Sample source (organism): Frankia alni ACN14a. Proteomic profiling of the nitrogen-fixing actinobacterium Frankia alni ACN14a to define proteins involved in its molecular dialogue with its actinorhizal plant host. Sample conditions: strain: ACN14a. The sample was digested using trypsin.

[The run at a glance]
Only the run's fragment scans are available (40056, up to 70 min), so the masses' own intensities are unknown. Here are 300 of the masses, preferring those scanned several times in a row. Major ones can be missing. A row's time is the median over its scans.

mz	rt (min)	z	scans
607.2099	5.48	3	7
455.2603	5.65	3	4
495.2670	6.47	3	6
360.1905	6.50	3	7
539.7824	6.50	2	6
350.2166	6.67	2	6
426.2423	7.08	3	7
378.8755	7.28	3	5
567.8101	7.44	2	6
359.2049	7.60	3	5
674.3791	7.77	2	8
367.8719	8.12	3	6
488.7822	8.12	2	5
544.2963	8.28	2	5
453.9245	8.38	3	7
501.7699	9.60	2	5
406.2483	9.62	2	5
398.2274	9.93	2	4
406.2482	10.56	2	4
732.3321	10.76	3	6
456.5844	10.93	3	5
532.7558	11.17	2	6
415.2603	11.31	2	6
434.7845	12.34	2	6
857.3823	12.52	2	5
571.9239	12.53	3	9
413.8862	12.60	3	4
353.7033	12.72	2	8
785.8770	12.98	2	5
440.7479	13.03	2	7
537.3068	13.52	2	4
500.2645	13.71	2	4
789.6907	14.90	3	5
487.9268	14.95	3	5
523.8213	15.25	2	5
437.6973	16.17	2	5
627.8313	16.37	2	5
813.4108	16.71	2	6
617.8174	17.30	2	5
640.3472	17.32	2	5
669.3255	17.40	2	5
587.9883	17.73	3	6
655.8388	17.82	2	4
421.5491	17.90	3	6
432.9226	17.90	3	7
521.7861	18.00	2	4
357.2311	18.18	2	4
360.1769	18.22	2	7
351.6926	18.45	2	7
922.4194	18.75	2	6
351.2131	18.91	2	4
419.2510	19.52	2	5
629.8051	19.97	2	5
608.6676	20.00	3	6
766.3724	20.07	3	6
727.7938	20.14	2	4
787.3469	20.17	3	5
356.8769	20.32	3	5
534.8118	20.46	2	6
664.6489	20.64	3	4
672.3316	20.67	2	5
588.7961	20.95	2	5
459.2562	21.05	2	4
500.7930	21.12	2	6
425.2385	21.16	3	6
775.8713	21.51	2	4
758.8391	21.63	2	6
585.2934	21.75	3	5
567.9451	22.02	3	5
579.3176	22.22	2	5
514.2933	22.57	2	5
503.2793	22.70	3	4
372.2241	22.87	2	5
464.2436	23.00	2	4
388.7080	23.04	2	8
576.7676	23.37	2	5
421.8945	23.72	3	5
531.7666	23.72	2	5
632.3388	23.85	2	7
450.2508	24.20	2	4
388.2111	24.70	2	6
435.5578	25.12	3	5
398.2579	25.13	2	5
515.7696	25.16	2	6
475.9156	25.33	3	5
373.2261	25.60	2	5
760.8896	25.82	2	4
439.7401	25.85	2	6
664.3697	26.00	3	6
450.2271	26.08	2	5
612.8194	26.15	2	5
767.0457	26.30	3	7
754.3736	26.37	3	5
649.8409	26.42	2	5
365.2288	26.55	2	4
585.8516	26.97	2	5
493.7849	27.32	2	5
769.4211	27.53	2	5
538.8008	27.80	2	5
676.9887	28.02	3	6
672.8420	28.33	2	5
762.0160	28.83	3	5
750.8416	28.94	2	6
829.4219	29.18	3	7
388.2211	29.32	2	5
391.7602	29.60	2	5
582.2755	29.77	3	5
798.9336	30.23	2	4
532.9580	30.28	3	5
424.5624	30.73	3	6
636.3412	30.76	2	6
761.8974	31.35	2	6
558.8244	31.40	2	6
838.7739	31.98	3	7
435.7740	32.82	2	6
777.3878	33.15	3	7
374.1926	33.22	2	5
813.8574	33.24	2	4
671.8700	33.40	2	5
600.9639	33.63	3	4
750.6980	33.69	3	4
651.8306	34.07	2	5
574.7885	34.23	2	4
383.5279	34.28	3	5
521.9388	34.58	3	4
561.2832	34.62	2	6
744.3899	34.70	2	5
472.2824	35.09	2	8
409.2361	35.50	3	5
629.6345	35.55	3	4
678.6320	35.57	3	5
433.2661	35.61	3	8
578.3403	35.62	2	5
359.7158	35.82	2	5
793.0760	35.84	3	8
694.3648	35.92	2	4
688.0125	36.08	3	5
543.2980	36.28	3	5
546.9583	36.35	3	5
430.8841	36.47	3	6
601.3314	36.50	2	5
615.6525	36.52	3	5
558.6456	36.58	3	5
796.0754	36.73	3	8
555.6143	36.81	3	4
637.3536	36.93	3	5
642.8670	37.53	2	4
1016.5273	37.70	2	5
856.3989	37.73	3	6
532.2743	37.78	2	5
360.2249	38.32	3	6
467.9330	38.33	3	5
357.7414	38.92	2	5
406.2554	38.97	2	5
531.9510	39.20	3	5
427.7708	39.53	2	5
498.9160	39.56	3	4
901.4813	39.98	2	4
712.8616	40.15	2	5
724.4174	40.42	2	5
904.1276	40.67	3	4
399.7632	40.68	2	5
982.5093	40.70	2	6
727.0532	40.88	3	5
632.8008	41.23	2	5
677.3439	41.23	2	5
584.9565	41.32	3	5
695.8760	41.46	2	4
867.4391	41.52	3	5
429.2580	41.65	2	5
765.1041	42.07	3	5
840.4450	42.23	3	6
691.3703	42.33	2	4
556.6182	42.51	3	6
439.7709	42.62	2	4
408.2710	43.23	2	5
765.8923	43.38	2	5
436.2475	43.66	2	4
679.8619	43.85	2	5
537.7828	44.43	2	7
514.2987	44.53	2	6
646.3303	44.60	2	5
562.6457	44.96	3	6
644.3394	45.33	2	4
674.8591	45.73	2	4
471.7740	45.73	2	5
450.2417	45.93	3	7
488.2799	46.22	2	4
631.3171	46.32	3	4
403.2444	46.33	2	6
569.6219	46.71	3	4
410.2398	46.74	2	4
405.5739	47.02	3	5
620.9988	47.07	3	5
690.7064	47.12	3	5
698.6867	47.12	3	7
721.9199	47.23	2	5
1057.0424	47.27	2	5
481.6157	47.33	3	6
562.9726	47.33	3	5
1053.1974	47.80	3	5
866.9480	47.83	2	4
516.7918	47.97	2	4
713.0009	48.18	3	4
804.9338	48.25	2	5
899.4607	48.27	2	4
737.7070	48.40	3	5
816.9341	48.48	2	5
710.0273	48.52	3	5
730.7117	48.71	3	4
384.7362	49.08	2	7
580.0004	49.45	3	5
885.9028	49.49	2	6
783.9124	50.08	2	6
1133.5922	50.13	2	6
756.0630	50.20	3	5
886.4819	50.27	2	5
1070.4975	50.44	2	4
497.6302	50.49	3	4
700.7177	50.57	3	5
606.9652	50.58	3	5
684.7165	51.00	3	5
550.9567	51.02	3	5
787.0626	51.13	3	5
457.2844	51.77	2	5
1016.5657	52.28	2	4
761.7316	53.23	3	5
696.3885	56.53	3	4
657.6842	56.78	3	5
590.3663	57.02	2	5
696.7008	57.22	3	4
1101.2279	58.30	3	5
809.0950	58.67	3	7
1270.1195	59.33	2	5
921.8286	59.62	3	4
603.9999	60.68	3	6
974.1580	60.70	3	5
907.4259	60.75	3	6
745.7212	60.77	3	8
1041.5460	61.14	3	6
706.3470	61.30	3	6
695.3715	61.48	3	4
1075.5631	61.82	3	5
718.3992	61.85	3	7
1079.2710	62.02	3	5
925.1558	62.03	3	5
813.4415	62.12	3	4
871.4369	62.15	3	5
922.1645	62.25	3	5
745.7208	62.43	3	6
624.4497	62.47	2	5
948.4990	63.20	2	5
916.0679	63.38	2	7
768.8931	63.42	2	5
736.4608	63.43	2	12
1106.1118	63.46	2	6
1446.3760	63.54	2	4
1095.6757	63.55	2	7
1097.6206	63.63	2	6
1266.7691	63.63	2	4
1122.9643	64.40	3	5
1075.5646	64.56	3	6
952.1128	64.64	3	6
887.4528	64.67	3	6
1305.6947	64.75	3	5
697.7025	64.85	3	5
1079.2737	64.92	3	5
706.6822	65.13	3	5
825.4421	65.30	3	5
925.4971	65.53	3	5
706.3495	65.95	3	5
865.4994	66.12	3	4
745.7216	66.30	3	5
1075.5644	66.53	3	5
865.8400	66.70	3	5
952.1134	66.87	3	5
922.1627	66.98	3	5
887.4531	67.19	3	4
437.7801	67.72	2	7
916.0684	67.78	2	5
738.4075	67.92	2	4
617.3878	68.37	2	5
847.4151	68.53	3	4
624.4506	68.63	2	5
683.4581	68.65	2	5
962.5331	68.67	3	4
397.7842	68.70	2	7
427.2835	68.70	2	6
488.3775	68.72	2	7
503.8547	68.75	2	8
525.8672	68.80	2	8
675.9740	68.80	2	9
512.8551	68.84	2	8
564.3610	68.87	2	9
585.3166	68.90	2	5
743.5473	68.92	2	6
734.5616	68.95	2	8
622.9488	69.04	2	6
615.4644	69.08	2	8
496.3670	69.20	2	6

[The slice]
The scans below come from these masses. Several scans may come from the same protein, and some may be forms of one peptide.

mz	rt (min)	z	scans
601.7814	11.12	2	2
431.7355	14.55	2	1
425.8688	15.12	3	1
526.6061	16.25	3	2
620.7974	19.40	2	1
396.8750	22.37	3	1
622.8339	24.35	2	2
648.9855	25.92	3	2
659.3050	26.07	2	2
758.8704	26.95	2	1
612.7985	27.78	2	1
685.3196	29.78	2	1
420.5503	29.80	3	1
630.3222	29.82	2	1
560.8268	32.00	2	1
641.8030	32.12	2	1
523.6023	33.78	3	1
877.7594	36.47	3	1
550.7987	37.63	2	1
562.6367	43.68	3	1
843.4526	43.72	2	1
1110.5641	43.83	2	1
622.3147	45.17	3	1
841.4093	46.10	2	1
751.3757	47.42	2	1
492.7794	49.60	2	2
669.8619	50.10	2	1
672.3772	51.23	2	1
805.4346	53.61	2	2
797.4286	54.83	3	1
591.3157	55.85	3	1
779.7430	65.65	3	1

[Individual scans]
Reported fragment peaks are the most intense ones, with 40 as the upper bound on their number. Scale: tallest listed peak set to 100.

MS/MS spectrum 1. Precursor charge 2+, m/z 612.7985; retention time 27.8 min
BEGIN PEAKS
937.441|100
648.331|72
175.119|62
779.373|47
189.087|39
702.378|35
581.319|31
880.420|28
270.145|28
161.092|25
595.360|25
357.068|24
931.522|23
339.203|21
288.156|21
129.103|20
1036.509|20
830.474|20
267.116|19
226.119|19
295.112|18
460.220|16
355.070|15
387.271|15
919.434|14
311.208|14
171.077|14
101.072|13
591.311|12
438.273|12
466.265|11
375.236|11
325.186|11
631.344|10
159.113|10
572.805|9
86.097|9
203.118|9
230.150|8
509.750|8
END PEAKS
Plausible peptides: {"TSVGTMGSESLR": 0.99}
Source protein: Protein-L-isoaspartate O-methyltransferase (FRAAL2702, Q0RMA4)
What each peak is:
ion	m/z
imm L/I	86.097
a2	161.092
b2-H2O	171.077
y1	175.119
b2	189.087
b3-H2O	270.145
b3	288.156
y3	375.236
y9-H2O^2	460.220
y10-H2O^2	509.750
y5	591.311
y6	648.331
y7	779.373
y8	880.420
y9-H2O	919.434
y9	937.441
y10	1036.509
Likely also present: M[+15.9949]FTKAEDVLR, 2+, precursor 613.32. Ions: b2 295.112, y3 387.271, y5 631.344, y6 702.378, y7 830.474, y8 931.522

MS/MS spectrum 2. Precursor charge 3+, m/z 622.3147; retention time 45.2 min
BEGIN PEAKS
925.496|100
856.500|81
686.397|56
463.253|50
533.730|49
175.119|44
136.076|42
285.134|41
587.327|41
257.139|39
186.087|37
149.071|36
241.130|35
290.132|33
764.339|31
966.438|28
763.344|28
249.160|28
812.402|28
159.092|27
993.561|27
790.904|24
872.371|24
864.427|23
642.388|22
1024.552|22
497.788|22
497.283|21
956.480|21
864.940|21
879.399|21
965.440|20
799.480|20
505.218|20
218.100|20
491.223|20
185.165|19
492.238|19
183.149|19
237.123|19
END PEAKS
Plausible peptides: {"HFDLGAC[+57.0215]AHGIVAAAAAGR": 0.90}
Source protein: Protein-L-isoaspartate O-methyltransferase (FRAAL2702, Q0RMA4)
What each peak is:
ion	m/z
y1	175.119
a2	257.139
b2	285.134
y11^2	497.283
y11^2 M+1	497.788
b9^2	505.218
b10^2	533.730
y7	587.327
y8	686.397
y17^2	790.904
y9	799.480
y10	856.500
y18^2	864.427
b8	872.371
y11	993.561

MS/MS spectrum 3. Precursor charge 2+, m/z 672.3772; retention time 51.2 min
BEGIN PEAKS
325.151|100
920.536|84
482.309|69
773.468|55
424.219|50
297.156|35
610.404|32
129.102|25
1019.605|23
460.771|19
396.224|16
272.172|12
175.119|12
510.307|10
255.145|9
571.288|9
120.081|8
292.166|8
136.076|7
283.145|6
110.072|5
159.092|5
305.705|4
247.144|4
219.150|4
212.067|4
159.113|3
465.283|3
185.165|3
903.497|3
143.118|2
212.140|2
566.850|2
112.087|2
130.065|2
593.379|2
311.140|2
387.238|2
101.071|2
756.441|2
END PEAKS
Plausible peptides: no reliable match

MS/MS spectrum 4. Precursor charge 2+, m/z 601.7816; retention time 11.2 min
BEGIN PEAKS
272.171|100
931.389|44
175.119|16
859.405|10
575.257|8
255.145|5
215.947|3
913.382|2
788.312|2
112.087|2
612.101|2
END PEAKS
Plausible peptides: {"LRC[+57.0215]C[+57.0215]PPM[+15.9949]PR": 0.85, "anything else": 0.15}
Source protein: Uncharacterized protein (FRAAL3125, Q0RL36)
What each peak is:
ion	m/z
imm R-NH3	112.087
y1	175.119
y2-NH3	255.145
y2	272.171
b7-H2O	913.382
b7	931.389

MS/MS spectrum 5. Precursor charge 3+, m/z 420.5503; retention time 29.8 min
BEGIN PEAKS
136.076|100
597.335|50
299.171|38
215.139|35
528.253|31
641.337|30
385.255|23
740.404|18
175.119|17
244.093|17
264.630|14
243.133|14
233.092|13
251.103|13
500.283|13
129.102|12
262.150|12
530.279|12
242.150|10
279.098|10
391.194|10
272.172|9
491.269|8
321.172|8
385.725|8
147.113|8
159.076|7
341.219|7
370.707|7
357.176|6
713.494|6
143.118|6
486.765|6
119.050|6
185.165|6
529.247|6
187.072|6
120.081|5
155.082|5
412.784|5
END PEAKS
Plausible peptides: {"YDAGLVIHESR": 0.99}
Source protein: 1,4-dihydroxy-6-naphtoate synthase (mqnD, Q0RB30)
What each peak is:
ion	m/z
imm Y	136.076
internal-DA-CO	159.076
y1	175.119
internal-DA	187.072
internal-AGL	242.150
internal-DAG	244.093
a2	251.103
y2	262.150
y4^2	264.630
b2	279.098
y5^2	321.172
internal-AGLV	341.219
internal-DAGL	357.176
y6^2	370.707
y3	391.194
y4	528.253
y5	641.337
y6	740.404

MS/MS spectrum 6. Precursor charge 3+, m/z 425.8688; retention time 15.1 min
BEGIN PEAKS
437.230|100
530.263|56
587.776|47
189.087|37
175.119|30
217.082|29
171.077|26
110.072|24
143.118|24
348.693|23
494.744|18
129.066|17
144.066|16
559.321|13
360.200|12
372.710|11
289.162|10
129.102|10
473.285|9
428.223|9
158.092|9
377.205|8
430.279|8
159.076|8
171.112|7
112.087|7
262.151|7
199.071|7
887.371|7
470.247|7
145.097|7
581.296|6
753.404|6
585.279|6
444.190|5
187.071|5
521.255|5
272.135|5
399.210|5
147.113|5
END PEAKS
Plausible peptides: {"TDADERDLAGGR": 0.99}
Source protein: Methyltransferase (FRAAL2957, Q0RLK3)
What each peak is:
ion	m/z
imm R-NH3	112.087
internal-AG	129.066
y1-NH3	158.092
internal-DA-CO	159.076
y1	175.119
internal-DA	187.071
a2	189.087
b2-H2O	199.071
b2	217.082
y3-NH3	272.135
y3	289.162
y4	360.200
y7^2	372.710
y8-H2O^2	428.223
y8^2	437.230
y5	473.285
y9^2	494.744
y10-H2O^2	521.255
y10^2	530.263
y11^2	587.776

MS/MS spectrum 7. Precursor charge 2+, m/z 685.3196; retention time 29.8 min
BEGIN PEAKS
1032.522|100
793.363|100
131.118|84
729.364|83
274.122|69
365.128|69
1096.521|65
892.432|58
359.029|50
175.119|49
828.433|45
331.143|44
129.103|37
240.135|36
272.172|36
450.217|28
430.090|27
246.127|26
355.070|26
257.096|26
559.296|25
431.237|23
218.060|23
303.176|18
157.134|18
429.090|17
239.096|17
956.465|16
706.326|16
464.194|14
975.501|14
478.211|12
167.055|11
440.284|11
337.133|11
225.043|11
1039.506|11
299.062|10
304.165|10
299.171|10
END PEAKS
Plausible peptides: {"LC[+57.0215]GFVSM[+15.9949]QGAGAR": 0.99}
Source protein: Protein-L-isoaspartate O-methyltransferase (FRAAL2702, Q0RMA4)
What each peak is:
ion	m/z
y1	175.119
a2	246.127
b2	274.122
y3	303.176
internal-GFV	304.165
b3	331.143
internal-C[+57.0215]GF	365.128
y5	431.237
a4	450.217
internal-C[+57.0215]GFV	464.194
b4	478.211
y6	559.296
y7	706.326
y8-CH4SO	729.364
y8	793.363
y9-CH4SO	828.433
y9	892.432
y10-CH4SO	975.501
y11-CH4SO	1032.522
y10	1039.506
y11	1096.521

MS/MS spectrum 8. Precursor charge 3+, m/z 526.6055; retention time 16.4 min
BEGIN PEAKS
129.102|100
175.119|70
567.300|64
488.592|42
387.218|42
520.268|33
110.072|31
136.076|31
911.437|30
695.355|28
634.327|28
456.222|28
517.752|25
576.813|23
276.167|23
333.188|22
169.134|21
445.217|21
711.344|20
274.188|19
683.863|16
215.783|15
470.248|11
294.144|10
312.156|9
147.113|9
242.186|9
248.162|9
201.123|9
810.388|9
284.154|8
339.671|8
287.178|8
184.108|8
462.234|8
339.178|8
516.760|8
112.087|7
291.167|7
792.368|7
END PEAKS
Plausible peptides: {"NPVDLKTDQPHSAR": 0.99}
Source protein: Methyltransferase (FRAAL2957, Q0RLK3)
What each peak is:
ion	m/z
imm H	110.072
imm R-NH3	112.087
y1	175.119
a2	184.108
internal-LK	242.186
y5^2	284.154
b3-NH3	294.144
internal-PVD	312.156
y3	333.188
y6-H2O^2	339.178
y6-NH3^2	339.671
y8^2	456.222
y4	470.248
y13^3	488.592
y9^2	520.268
y5	567.300
y10^2	576.813
y11^2	634.327
y12^2	683.863
y6	695.355
y7-H2O	792.368
y7	810.388
y8	911.437

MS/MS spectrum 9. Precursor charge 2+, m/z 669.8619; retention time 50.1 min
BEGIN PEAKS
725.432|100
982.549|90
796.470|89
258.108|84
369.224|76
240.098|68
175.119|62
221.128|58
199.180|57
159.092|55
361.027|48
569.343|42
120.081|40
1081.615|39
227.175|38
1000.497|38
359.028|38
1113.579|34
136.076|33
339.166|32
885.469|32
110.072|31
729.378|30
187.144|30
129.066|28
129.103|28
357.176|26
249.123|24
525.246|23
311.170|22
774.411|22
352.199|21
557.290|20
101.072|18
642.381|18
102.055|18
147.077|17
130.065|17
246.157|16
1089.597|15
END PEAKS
Plausible peptides: {"EQVWAGVSLPPR": 0.99}
Source protein: Protein-L-isoaspartate O-methyltransferase (FRAAL2702, Q0RMA4)
What each peak is:
ion	m/z
imm Q	101.072
a1	102.055
internal-AG	129.066
imm W	159.092
y1	175.119
b2-H2O	240.098
b2	258.108
b3-H2O	339.166
y3-NH3	352.199
b3	357.176
y3	369.224
b4-H2O	525.246
y5	569.343
y7	725.432
y8	796.470
y9	982.549
y10	1081.615

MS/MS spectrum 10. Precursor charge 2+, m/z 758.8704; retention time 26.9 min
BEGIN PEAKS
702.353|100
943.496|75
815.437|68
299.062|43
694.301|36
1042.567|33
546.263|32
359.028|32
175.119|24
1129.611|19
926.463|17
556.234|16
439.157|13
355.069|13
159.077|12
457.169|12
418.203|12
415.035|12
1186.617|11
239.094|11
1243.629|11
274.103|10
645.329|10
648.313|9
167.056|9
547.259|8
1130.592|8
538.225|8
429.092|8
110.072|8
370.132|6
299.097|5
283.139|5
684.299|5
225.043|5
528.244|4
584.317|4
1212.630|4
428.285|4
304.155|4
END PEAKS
Plausible peptides: {"TGDGGSVQLGVQNER": 0.99}
Source protein: Alpha-methylacyl-CoA racemase (FRAAL3412, Q0RKA2)
What each peak is:
ion	m/z
b2	159.077
y1	175.119
b3	274.103
b5-H2O	370.132
y3	418.203
b6-H2O	457.169
y4	546.263
b7-H2O	556.234
y5	645.329
b8-H2O	684.299
y6	702.353
y7	815.437
y8-NH3	926.463
y8	943.496
y9	1042.567
y11	1186.617
y12	1243.629

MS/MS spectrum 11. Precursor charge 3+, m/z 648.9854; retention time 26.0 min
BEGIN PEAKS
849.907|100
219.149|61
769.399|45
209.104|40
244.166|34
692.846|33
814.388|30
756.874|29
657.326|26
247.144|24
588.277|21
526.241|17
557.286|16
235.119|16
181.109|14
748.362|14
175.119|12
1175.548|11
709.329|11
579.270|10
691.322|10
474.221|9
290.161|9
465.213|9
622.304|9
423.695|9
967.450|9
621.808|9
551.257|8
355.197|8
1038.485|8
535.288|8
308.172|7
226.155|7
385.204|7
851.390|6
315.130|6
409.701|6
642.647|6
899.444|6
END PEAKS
Plausible peptides: {"FVADQAAEGSSPRPEVER": 0.99}
Source protein: Protein-L-isoaspartate O-methyltransferase (FRAAL2702, Q0RMA4)
What each peak is:
ion	m/z
y1	175.119
a2	219.149
b2	247.144
internal-ADQ	315.130
y10^2	557.286
y11^2	621.808
y11^2 M+1	622.304
y12^2	657.326
y13^2	692.846
y14-NH3^2	748.362
y14^2	756.874
y15^2	814.388
y16^2	849.907
y17^2	899.444

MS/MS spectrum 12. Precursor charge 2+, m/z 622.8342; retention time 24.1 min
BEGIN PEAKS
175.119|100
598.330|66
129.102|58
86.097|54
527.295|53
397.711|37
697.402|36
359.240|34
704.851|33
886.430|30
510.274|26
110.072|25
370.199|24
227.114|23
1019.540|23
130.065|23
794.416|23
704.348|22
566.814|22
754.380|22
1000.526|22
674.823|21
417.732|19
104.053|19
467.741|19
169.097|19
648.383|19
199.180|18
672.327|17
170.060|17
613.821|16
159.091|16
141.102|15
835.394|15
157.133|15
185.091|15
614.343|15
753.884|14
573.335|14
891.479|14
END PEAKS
Plausible peptides: {"IGRETDVDALR": 0.35, "anything else": 0.65}
Source protein: Heat-inducible transcription repressor HrcA (hrcA, Q0RP78), if the peptide is right
What each peak is:
ion	m/z
imm L/I	86.097
y1	175.119
y3	359.240
y5	573.335
b6	672.327
b8	886.430

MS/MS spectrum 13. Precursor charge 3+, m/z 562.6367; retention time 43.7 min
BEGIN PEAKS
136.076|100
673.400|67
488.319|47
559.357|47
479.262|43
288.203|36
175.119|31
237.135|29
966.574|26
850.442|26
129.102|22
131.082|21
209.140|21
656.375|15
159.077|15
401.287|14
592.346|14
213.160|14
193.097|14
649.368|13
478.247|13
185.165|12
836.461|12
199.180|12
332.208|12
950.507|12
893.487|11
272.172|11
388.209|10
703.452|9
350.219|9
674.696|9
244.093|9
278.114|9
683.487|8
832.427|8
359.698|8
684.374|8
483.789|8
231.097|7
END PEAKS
Plausible peptides: {"HVLEIGSGGYNASLLR": 0.99}
Source protein: Protein-L-isoaspartate O-methyltransferase (FRAAL2702, Q0RMA4)
What each peak is:
ion	m/z
internal-AS-CO	131.082
imm Y	136.076
internal-AS	159.077
y1	175.119
internal-VL-CO	185.165
a2	209.140
internal-VL	213.160
b2	237.135
internal-YN	278.114
y2	288.203
b3-H2O	332.208
b3	350.219
b7-H2O^2	359.698
b8-H2O^2	388.209
y3	401.287
b4	479.262
y4	488.319
y5	559.357
b5	592.346
b6	649.368
y6-NH3	656.375
y6	673.400
b9-H2O	832.427
y7	836.461
b9	850.442
y8	893.487
y9	950.507

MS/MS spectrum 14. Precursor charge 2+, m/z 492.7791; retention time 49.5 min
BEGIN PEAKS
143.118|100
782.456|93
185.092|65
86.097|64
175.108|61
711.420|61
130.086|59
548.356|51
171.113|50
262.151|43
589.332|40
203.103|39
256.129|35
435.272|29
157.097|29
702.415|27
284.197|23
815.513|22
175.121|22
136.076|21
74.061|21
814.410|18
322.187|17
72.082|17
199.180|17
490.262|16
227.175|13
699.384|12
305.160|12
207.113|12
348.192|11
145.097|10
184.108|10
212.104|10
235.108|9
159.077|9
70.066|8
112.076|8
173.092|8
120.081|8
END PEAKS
Plausible peptides: {"TTAYLLFR": 0.99}
Source protein: 1,4-dihydroxy-6-naphtoate synthase (mqnD, Q0RB30)
What each peak is:
ion	m/z
a1	74.061
imm L/I	86.097
imm F	120.081
imm Y	136.076
internal-TA-CO	145.097
internal-TA	173.092
a2	175.108
y1	175.121
b2-H2O	185.092
internal-LL-CO	199.180
b2	203.103
internal-AY-CO	207.113
internal-LL	227.175
internal-AY	235.108
b3-H2O	256.129
y2-NH3	305.160
y2	322.187
internal-AYL	348.192
y3	435.272
y4	548.356
y5	711.420
y6	782.456
Likely also present: AVLLVLDSR, 2+, precursor 493.30. Ions: b2 171.113, y2 262.151, b3 284.197, y4 490.262, y5 589.332, y6 702.415

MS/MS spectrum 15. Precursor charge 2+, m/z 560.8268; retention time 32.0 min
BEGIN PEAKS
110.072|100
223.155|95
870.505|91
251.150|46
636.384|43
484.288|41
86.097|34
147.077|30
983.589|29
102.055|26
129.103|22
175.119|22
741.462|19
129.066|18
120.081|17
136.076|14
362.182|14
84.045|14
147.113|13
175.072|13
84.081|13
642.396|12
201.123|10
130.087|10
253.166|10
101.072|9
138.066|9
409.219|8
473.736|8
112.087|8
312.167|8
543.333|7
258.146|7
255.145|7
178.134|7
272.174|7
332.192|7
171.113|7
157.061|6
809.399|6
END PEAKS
Plausible peptides: {"HIEVVTLGPR": 0.99}
Source protein: Heat-inducible transcription repressor HrcA (hrcA, Q0RP78)
What each peak is:
ion	m/z
imm E-H2O	84.045
imm L/I	86.097
imm E	102.055
imm H	110.072
imm R-NH3	112.087
internal-LG	171.113
y1	175.119
internal-VT	201.123
a2	223.155
b2	251.150
y2-NH3	255.145
y2	272.174
y3-NH3	312.167
b3-H2O	362.182
y6	642.396
y7	741.462
y8	870.505
y9	983.589

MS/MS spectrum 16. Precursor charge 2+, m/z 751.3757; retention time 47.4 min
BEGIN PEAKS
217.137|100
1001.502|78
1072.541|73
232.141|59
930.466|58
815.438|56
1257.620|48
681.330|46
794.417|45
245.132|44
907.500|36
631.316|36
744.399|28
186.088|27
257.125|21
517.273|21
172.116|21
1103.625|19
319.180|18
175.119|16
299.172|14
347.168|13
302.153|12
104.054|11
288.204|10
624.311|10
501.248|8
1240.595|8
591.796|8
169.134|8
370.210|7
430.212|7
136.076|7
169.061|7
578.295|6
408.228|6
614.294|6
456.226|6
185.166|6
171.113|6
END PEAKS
Plausible peptides: {"MLGQAADALNGLDGR": 0.99}
Source protein: Protein-L-isoaspartate O-methyltransferase (FRAAL2702, Q0RMA4)
What each peak is:
ion	m/z
imm M	104.054
internal-LG	171.113
y1	175.119
internal-GQ	186.088
a2	217.137
y2	232.141
b2	245.132
internal-GQA	257.125
internal-LGQ	299.172
b3	302.153
y3	347.168
internal-LGQA	370.210
b4	430.212
b5	501.248
y5	517.273
y12-H2O^2	591.796
y6-NH3	614.294
y6	631.316
y7	744.399
y8	815.438
y9	930.466
y10	1001.502
y11	1072.541
y13-NH3	1240.595
y13	1257.620

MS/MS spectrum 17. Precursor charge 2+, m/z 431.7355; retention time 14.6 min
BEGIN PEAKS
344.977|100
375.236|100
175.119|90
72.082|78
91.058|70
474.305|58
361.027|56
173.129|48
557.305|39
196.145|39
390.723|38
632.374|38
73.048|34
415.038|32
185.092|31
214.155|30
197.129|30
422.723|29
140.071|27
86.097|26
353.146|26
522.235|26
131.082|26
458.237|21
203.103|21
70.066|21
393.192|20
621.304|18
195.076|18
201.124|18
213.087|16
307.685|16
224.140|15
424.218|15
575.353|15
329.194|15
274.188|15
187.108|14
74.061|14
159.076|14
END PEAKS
Plausible peptides: {"ETGTVTVR": 0.99}
Source protein: Heat-inducible transcription repressor HrcA (hrcA, Q0RP78)
What each peak is:
ion	m/z
imm V	72.082
imm T	74.061
y1	175.119
a2	203.103
b2-H2O	213.087
y2	274.188
y6-H2O^2	307.685
y3	375.236
y4	474.305
y5	575.353
y6	632.374

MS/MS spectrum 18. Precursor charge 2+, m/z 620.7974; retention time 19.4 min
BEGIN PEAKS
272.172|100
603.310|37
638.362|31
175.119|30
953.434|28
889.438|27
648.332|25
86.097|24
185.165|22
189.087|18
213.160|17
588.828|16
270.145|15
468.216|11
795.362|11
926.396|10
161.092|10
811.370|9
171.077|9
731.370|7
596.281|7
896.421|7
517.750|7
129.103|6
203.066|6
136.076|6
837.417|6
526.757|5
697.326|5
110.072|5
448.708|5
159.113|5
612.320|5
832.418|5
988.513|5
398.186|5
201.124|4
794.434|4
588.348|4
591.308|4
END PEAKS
Compared with scan 1, this peptide measures about 16.00 Da heavier. Recurring here: that scan's b2, y1, y5 and y6. Moved by the same mass: that scan's y7 to 795.362, y8 to 896.421, y9 to 953.434.
Plausible peptides: {"TSVGTM[+15.9949]GSESLR": 0.99}
Source protein: Protein-L-isoaspartate O-methyltransferase (FRAAL2702, Q0RMA4)
What each peak is:
ion	m/z
imm L/I	86.097
a2	161.092
b2-H2O	171.077
y1	175.119
b2	189.087
b3-H2O	270.145
y7^2	398.186
y8^2	448.708
y9-H2O^2	468.216
y10-H2O^2	517.750
y10^2	526.757
y5	591.308
y6	648.332
y7-CH4SO	731.370
y7	795.362
y8-CH4SO	832.418
y9-CH4SO	889.438
y8	896.421
y9	953.434

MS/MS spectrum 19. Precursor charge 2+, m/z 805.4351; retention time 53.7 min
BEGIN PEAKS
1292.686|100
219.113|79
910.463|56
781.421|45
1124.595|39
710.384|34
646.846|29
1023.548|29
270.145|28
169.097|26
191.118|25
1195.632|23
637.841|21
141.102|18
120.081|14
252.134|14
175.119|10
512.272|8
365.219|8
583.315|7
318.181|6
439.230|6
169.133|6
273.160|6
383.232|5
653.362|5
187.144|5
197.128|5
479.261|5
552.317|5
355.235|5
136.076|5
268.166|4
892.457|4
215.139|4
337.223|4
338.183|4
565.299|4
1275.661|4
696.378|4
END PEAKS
Plausible peptides: {"FAVPATLEAGTLTYR": 0.99}
Source protein: Protein-L-isoaspartate O-methyltransferase (FRAAL2702, Q0RMA4)
What each peak is:
ion	m/z
imm F	120.081
imm Y	136.076
internal-PA-CO	141.102
internal-PA	169.097
internal-VP-CO	169.133
y1	175.119
internal-TL-CO	187.144
a2	191.118
internal-VP	197.128
internal-TL	215.139
b2	219.113
internal-PAT-H2O	252.134
internal-AVP	268.166
internal-PAT	270.145
b3	318.181
y2	338.183
internal-PATL	383.232
y3	439.230
internal-PATLE	512.272
y4	552.317
y12-H2O^2	637.841
y12^2	646.846
y5	653.362
y13^2	696.378
y6	710.384
y7	781.421
y8-H2O	892.457
y8	910.463
y9	1023.548
y10	1124.595
y11	1195.632
y12-NH3	1275.661
y12	1292.686

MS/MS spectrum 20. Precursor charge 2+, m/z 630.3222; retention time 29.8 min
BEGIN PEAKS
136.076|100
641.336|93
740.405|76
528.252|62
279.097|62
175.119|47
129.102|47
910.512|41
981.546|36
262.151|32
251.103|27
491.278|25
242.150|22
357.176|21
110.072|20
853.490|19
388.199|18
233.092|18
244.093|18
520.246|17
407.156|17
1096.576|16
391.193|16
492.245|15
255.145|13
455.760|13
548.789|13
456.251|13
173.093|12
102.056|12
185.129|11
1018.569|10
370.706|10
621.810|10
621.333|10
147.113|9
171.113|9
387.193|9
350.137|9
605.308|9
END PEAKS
Same neutral mass as scan 5, at another charge and at about the same time. Shared peaks include that scan's b2, y1, y2, y3, y4, y5, y6 and y6^2.
Plausible peptides: {"YDAGLVIHESR": 0.99}
Source protein: 1,4-dihydroxy-6-naphtoate synthase (mqnD, Q0RB30)
What each peak is:
ion	m/z
imm E	102.056
imm H	110.072
imm Y	136.076
internal-GL	171.113
y1	175.119
internal-AGL	242.150
internal-DAG	244.093
a2	251.103
y2	262.151
b2	279.097
b3	350.137
internal-DAGL	357.176
y6^2	370.706
y3	391.193
b4	407.156
y8^2	455.760
y9^2	491.278
a5	492.245
b5	520.246
y4	528.252
y10^2	548.789
precursor-NH3^2	621.810
y5	641.336
y6	740.405
y7	853.490
y8	910.512
y9	981.546
y10	1096.576

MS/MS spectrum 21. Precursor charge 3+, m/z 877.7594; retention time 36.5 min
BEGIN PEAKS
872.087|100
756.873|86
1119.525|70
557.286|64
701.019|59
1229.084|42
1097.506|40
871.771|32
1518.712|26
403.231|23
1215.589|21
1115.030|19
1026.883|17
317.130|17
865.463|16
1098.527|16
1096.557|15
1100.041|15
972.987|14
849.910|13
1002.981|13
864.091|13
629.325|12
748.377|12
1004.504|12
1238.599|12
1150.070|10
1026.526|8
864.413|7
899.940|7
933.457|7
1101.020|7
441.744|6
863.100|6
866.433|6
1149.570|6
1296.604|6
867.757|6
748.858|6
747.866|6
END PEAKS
Compared with scan 11, this peptide measures about 686.32 Da heavier. Shared peaks include scan 11's y10^2, y14^2 and y16^2. Moved by the same mass: that scan's b2 to 933.457 (b8 here).
Plausible peptides: {"NAMVDRFVADQAAEGSSPRPEVER": 0.90}
Source protein: Protein-L-isoaspartate O-methyltransferase (FRAAL2702, Q0RMA4)
What each peak is:
ion	m/z
b3	317.130
y3	403.231
y7^2	441.744
y10^2	557.286
y5	629.325
y14-H2O^2	747.866
y14^2	756.873
y16^2	849.910
y7-NH3	865.463
precursor-H2O^3	871.771
precursor-NH3^3	872.087
b8	933.457
y18^2	972.987
b9	1004.504
y10-NH3	1096.557
y20-NH3^2	1100.041
b21^2	1115.030
b10	1119.525
y21-NH3^2	1149.570
y21-NH3^2 M+1	1150.070
b23^2	1229.084
y12-NH3	1296.604
b14	1518.712

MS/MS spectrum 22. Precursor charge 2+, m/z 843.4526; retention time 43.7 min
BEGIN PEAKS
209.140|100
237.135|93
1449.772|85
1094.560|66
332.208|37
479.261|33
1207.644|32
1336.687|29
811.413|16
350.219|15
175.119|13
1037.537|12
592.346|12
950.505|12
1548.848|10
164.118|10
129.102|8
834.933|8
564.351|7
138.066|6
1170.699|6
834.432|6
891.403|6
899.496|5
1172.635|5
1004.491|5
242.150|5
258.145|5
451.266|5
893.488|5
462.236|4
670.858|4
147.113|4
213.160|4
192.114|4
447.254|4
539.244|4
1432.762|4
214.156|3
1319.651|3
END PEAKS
The same neutral mass as scan 13, at another charge and at about the same time. Shared peaks include that scan's b2, b3, b4, b5, y1, y8 and y9.
Plausible peptides: {"HVLEIGSGGYNASLLR": 0.99}
Source protein: Protein-L-isoaspartate O-methyltransferase (FRAAL2702, Q0RMA4)
What each peak is:
ion	m/z
y1	175.119
a2	209.140
internal-VL	213.160
b2	237.135
internal-IGS	258.145
b3-H2O	332.208
b3	350.219
a4	451.266
b4	479.261
a5	564.351
b5	592.346
precursor-NH3^2	834.933
y8	893.488
y9	950.505
y10	1037.537
y11	1094.560
y12	1207.644
y13-NH3	1319.651
y13	1336.687
y14	1449.772
y15	1548.848

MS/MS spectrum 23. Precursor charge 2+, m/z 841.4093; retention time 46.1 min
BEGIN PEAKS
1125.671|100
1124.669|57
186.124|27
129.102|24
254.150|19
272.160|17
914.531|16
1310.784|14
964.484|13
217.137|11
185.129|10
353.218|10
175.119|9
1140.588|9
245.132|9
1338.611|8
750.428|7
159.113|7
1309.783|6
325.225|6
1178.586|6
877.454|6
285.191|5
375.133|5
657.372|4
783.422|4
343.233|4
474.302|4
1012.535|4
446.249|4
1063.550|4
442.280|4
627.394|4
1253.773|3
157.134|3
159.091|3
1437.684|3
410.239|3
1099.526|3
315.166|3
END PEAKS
Plausible peptides: {"MIVC[+57.0215]DVSGYGSAGPLR": 0.99}
Source protein: Alpha-methylacyl-CoA racemase (FRAAL3412, Q0RKA2)
What each peak is:
ion	m/z
y1	175.119
a2	217.137
b2	245.132
y4	442.280
y7	657.372
y9	877.454
y10	964.484
y11	1063.550
y12	1178.586
y13	1338.611
y14	1437.684

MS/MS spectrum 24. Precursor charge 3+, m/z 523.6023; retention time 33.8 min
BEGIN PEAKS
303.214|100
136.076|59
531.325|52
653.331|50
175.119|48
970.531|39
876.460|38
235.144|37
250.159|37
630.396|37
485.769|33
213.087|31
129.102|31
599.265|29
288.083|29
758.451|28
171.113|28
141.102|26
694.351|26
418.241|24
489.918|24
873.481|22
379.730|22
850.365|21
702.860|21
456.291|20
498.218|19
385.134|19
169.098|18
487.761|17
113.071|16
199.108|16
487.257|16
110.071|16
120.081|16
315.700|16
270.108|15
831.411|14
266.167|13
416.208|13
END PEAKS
Plausible peptides: {"TPDGDLPDGAVLDKR": 0.99}
Source protein: Protein-L-isoaspartate O-methyltransferase (FRAAL2702, Q0RMA4)
What each peak is:
ion	m/z
a2	171.113
y1	175.119
b2	199.108
internal-PD	213.087
y4^2	266.167
internal-PDG	270.108
internal-DGD	288.083
y2	303.214
y5^2	315.700
y7^2	379.730
internal-PDGD	385.134
y3	418.241
y9^2	485.769
y14^3	489.918
internal-PDGDL	498.218
y4	531.325
b6	599.265
y5	630.396
y7	758.451
b9-H2O	850.365
y8	873.481
y9	970.531

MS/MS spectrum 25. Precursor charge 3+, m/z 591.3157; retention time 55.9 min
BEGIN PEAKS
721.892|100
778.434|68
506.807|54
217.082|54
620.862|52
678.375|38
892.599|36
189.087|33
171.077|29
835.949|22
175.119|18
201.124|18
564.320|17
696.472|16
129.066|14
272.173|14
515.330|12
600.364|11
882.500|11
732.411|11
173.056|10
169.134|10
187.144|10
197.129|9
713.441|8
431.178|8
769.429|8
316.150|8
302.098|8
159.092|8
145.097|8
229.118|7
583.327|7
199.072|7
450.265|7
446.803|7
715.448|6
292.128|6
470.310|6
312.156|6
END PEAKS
Plausible peptides: {"TDLSDLDLWLATRPR": 0.99}
Source protein: Protein-L-isoaspartate O-methyltransferase (FRAAL2702, Q0RMA4)
What each peak is:
ion	m/z
imm W	159.092
y1	175.119
a2	189.087
b2-H2O	199.072
internal-LS	201.124
b2	217.082
internal-DL	229.118
y2	272.173
b3-H2O	312.156
internal-DLS	316.150
internal-DLSD	431.178
y7^2	450.265
y8^2	506.807
y9^2	564.320
y5-NH3	583.327
y5	600.364
y10^2	620.862
y11^2	678.375
y6	713.441
y12^2	721.892
y13-H2O^2	769.429
y13^2	778.434
y14^2	835.949
y7-NH3	882.500

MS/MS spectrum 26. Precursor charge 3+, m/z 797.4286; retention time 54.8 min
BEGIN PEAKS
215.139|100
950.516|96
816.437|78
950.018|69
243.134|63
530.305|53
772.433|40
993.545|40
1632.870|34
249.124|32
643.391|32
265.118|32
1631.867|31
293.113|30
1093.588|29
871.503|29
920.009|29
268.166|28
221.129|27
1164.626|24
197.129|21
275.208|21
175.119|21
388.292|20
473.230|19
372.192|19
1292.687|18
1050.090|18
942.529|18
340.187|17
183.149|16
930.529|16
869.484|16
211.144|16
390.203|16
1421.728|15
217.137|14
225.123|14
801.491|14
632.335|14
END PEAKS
Plausible peptides: {"ELFTPGLPLEQAYENEAVLKK isolated at M+1": 0.99}
Source protein: Protein-L-isoaspartate O-methyltransferase (FRAAL2702, Q0RMA4)
What each peak is:
ion	m/z
internal-LP-CO	183.149
internal-LP	211.144
a2	215.139
internal-FT-CO	221.129
b2-H2O	225.123
b2	243.134
internal-FT	249.124
internal-YE-CO	265.118
internal-PGL	268.166
y2	275.208
internal-YE	293.113
internal-PLE	340.187
b3-H2O	372.192
y3	388.292
b3	390.203
y7	801.491
y14^2	816.437
y8	930.529
y17^2	950.018
y17^2 M+1	950.516
y9	1093.588
y10	1164.626
y11	1292.687
y12	1421.728
y14	1631.867
y14 M+1	1632.870

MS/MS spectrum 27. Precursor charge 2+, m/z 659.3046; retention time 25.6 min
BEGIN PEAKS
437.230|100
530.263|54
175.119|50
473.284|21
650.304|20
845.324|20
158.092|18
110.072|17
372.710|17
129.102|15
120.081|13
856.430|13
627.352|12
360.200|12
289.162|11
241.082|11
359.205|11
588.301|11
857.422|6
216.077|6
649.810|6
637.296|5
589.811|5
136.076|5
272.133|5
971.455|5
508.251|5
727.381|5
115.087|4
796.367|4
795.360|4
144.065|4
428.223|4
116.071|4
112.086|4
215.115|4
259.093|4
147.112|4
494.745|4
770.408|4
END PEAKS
Compared with scan 6, the neutral mass is about 42.01 Da heavier. Recurring here: scan 6's y1, y3, y4, y5, y7^2, y8^2, y9^2 and y10^2. Shifted by that mass: scan 6's b2 to 259.093.
Plausible peptides: {"[+42.0106]-TDADERDLAGGR": 0.99}
Source protein: Methyltransferase (FRAAL2957, Q0RLK3)
What each peak is:
ion	m/z
imm R-NH3	112.086
a1	116.071
b1	144.065
y1-NH3	158.092
y1	175.119
y2-NH3	215.115
b2-H2O	241.082
b2	259.093
y3-NH3	272.133
y3	289.162
y4	360.200
y7^2	372.710
y8-H2O^2	428.223
y8^2	437.230
y5	473.284
y9^2	494.745
y10^2	530.263
precursor-H2O^2	650.304
y7-NH3	727.381
b7	845.324
y8-NH3	856.430
y9-NH3	971.455

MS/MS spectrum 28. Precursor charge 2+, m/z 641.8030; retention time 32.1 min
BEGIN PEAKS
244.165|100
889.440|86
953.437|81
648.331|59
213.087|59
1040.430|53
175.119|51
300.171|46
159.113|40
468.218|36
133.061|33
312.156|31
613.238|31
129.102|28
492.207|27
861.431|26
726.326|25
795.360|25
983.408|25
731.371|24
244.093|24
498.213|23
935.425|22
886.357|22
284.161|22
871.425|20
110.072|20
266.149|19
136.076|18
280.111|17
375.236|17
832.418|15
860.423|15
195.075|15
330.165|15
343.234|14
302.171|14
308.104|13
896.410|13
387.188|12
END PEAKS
Relative to scan 18, the neutral mass is about 42.01 Da heavier. Shared peaks include scan 18's y1, y6, y7, y8 and y9.
Plausible peptides: {"[+42.0106]-TSVGTM[+15.9949]GSESLR": 0.99}
Source protein: Protein-L-isoaspartate O-methyltransferase (FRAAL2702, Q0RMA4)
What each peak is:
ion	m/z
y1	175.119
b2-H2O	213.087
a3	302.171
b3-H2O	312.156
b3	330.165
y3	375.236
b4	387.188
y9-H2O^2	468.218
y6	648.331
y7-CH4SO	731.371
y7	795.360
y8-CH4SO	832.418
y9-CH4SO	889.440
y8	896.410
y9-H2O	935.425
y9	953.437

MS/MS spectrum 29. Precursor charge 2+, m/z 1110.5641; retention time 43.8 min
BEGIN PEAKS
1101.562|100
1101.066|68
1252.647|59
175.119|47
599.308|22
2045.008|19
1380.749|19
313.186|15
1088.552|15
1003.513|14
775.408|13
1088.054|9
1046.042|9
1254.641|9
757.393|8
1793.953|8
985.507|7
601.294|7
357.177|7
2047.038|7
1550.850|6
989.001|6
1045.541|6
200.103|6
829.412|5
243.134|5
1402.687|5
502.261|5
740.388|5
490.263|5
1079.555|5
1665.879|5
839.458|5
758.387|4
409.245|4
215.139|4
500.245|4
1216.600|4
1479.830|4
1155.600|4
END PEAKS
Plausible peptides: {"ELVGASGSVTTVDIDREVTDR isolated at M+1": 0.90}
Source protein: Protein-L-isoaspartate O-methyltransferase (FRAAL2702, Q0RMA4)
What each peak is:
ion	m/z
y1	175.119
a2	215.139
b2	243.134
y4	490.263
internal-DIDR	500.245
y5-H2O	601.294
y6-H2O	757.393
y6-NH3	758.387
y6	775.408
y8-H2O	985.507
y19^2	989.001
y8	1003.513
y20^2	1045.541
y20^2 M+1	1046.042
precursor-H2O^2	1101.066
precursor-H2O^2 M+1	1101.562
b13	1216.600
y12-NH3	1402.687
b20	2045.008

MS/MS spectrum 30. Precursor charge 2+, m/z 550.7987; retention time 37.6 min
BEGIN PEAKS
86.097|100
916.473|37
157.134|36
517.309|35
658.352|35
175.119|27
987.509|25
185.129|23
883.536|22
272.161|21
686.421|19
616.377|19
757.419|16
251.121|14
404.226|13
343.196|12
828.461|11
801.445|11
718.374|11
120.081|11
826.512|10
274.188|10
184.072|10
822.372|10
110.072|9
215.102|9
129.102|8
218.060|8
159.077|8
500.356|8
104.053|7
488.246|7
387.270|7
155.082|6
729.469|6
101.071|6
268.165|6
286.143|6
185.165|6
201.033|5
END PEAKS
Plausible peptides: {"GC[+57.0215]GPLVLTAGR": 0.99}
Source protein: 1,4-dihydroxy-6-naphtoate synthase (mqnD, Q0RB30)
What each peak is:
ion	m/z
imm L/I	86.097
y1	175.119
b2	218.060
internal-GPL	268.165
internal-LTAG	343.196
y4	404.226
y5	517.309
y6	616.377
y7	729.469
y8	826.512
y9	883.536

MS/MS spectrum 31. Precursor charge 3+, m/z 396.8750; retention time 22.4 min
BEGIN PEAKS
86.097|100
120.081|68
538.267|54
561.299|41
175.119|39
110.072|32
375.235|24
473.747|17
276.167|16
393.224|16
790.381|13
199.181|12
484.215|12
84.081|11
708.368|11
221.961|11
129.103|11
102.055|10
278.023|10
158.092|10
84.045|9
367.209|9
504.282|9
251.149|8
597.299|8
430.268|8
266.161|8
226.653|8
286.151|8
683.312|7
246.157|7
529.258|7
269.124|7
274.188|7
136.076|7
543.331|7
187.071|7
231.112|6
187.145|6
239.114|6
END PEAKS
Plausible peptides: {"IERPGAGDFAR": 0.99}
Source protein: Alpha-methylacyl-CoA racemase (FRAAL3412, Q0RKA2)
What each peak is:
ion	m/z
imm E-H2O	84.045
imm L/I	86.097
imm E	102.055
imm F	120.081
y1-NH3	158.092
y1	175.119
y2	246.157
internal-ER	286.151
y3	393.224
y9^2	473.747
y10-H2O^2	529.258
y10^2	538.267
y8	790.381
Likely also present: KHTIFGEVTR, 3+, precursor 396.56. Ions: b2 266.161, y2 276.167, b3 367.209, y3 375.235, y5 561.299, y6 708.368

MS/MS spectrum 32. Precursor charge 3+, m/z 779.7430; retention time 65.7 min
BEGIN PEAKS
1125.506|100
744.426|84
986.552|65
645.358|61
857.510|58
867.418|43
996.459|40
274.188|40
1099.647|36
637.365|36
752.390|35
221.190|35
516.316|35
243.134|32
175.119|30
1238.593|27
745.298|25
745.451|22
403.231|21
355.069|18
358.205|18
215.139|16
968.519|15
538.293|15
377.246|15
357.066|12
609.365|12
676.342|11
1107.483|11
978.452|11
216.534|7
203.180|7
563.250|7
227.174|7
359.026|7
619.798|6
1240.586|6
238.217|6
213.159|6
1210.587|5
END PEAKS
Plausible peptides: unidentified

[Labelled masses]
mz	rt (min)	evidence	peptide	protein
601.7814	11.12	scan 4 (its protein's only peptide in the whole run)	LRC[+57.0215]C[+57.0215]PPM[+15.9949]PR	Uncharacterized protein (Q0RL36) (rests on one peptide)
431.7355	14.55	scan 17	ETGTVTVR	hrcA
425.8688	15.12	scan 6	TDADERDLAGGR	Methyltransferase (Q0RLK3)
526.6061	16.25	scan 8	NPVDLKTDQPHSAR	Methyltransferase (Q0RLK3)
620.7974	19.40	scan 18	TSVGTM[+15.9949]GSESLR	Protein-L-isoaspartate O-methyltransferase (Q0RMA4)
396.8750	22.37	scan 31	IERPGAGDFAR	Alpha-methylacyl-CoA racemase (Q0RKA2)
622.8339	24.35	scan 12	IGRETDVDALR (only a guess)	hrcA, if the peptide is right
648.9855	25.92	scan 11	FVADQAAEGSSPRPEVER	Protein-L-isoaspartate O-methyltransferase (Q0RMA4)
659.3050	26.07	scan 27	[+42.0106]-TDADERDLAGGR	Methyltransferase (Q0RLK3)
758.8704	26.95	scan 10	TGDGGSVQLGVQNER	Alpha-methylacyl-CoA racemase (Q0RKA2)
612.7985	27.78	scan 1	TSVGTMGSESLR	Protein-L-isoaspartate O-methyltransferase (Q0RMA4)
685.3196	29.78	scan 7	LC[+57.0215]GFVSM[+15.9949]QGAGAR	Protein-L-isoaspartate O-methyltransferase (Q0RMA4)
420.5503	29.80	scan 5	YDAGLVIHESR	mqnD
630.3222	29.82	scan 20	YDAGLVIHESR	mqnD
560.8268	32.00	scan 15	HIEVVTLGPR	hrcA
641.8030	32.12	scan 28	[+42.0106]-TSVGTM[+15.9949]GSESLR	Protein-L-isoaspartate O-methyltransferase (Q0RMA4)
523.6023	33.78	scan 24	TPDGDLPDGAVLDKR	Protein-L-isoaspartate O-methyltransferase (Q0RMA4)
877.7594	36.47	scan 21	NAMVDRFVADQAAEGSSPRPEVER	Protein-L-isoaspartate O-methyltransferase (Q0RMA4)
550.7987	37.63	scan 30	GC[+57.0215]GPLVLTAGR	mqnD
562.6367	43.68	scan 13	HVLEIGSGGYNASLLR	Protein-L-isoaspartate O-methyltransferase (Q0RMA4)
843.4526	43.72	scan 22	HVLEIGSGGYNASLLR	Protein-L-isoaspartate O-methyltransferase (Q0RMA4)
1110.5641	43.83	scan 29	ELVGASGSVTTVDIDREVTDR isolated at M+1	Protein-L-isoaspartate O-methyltransferase (Q0RMA4)
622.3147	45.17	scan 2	HFDLGAC[+57.0215]AHGIVAAAAAGR	Protein-L-isoaspartate O-methyltransferase (Q0RMA4)
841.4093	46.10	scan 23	MIVC[+57.0215]DVSGYGSAGPLR	Alpha-methylacyl-CoA racemase (Q0RKA2)
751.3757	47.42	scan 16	MLGQAADALNGLDGR	Protein-L-isoaspartate O-methyltransferase (Q0RMA4)
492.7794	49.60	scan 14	TTAYLLFR	mqnD
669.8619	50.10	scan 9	EQVWAGVSLPPR	Protein-L-isoaspartate O-methyltransferase (Q0RMA4)
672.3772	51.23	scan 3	unlabelled	-
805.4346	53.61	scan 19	FAVPATLEAGTLTYR	Protein-L-isoaspartate O-methyltransferase (Q0RMA4)
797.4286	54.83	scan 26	ELFTPGLPLEQAYENEAVLKK isolated at M+1	Protein-L-isoaspartate O-methyltransferase (Q0RMA4)
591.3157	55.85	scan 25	TDLSDLDLWLATRPR	Protein-L-isoaspartate O-methyltransferase (Q0RMA4)
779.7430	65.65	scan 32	unlabelled	-

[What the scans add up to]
- Scans 1, 2, 7, 9, 11, 13, 16, 18, 19, 21, 22, 24, 25, 26, 28 and 29: 13 peptides of Protein-L-isoaspartate O-methyltransferase (FRAAL2702, Q0RMA4). These scans cover residues 2-37, 45-65, 84-135, 220-232, 267-293, 320-334, 343-361 and 386-400 of its 416 residues.
- Scans 5, 14, 20 and 30: 3 peptides of 1,4-dihydroxy-6-naphtoate synthase (mqnD, Q0RB30). These scans cover residues 91-101, 116-123 and 151-161 of its 281 residues.
- Scans 6, 8 and 27: 2 peptides of Methyltransferase (FRAAL2957, Q0RLK3). These scans cover residues 2-13 and 23-36 of its 285 residues.
- Scans 10, 23 and 31: 3 peptides of Alpha-methylacyl-CoA racemase (FRAAL3412, Q0RKA2). These scans cover residues 66-76, 148-163 and 268-282 of its 423 residues.
- Scans 15 and 17: 2 peptides of Heat-inducible transcription repressor HrcA (hrcA, Q0RP78). These scans cover residues 135-144 and 271-278 of its 339 residues. Scan 12 may belong here too.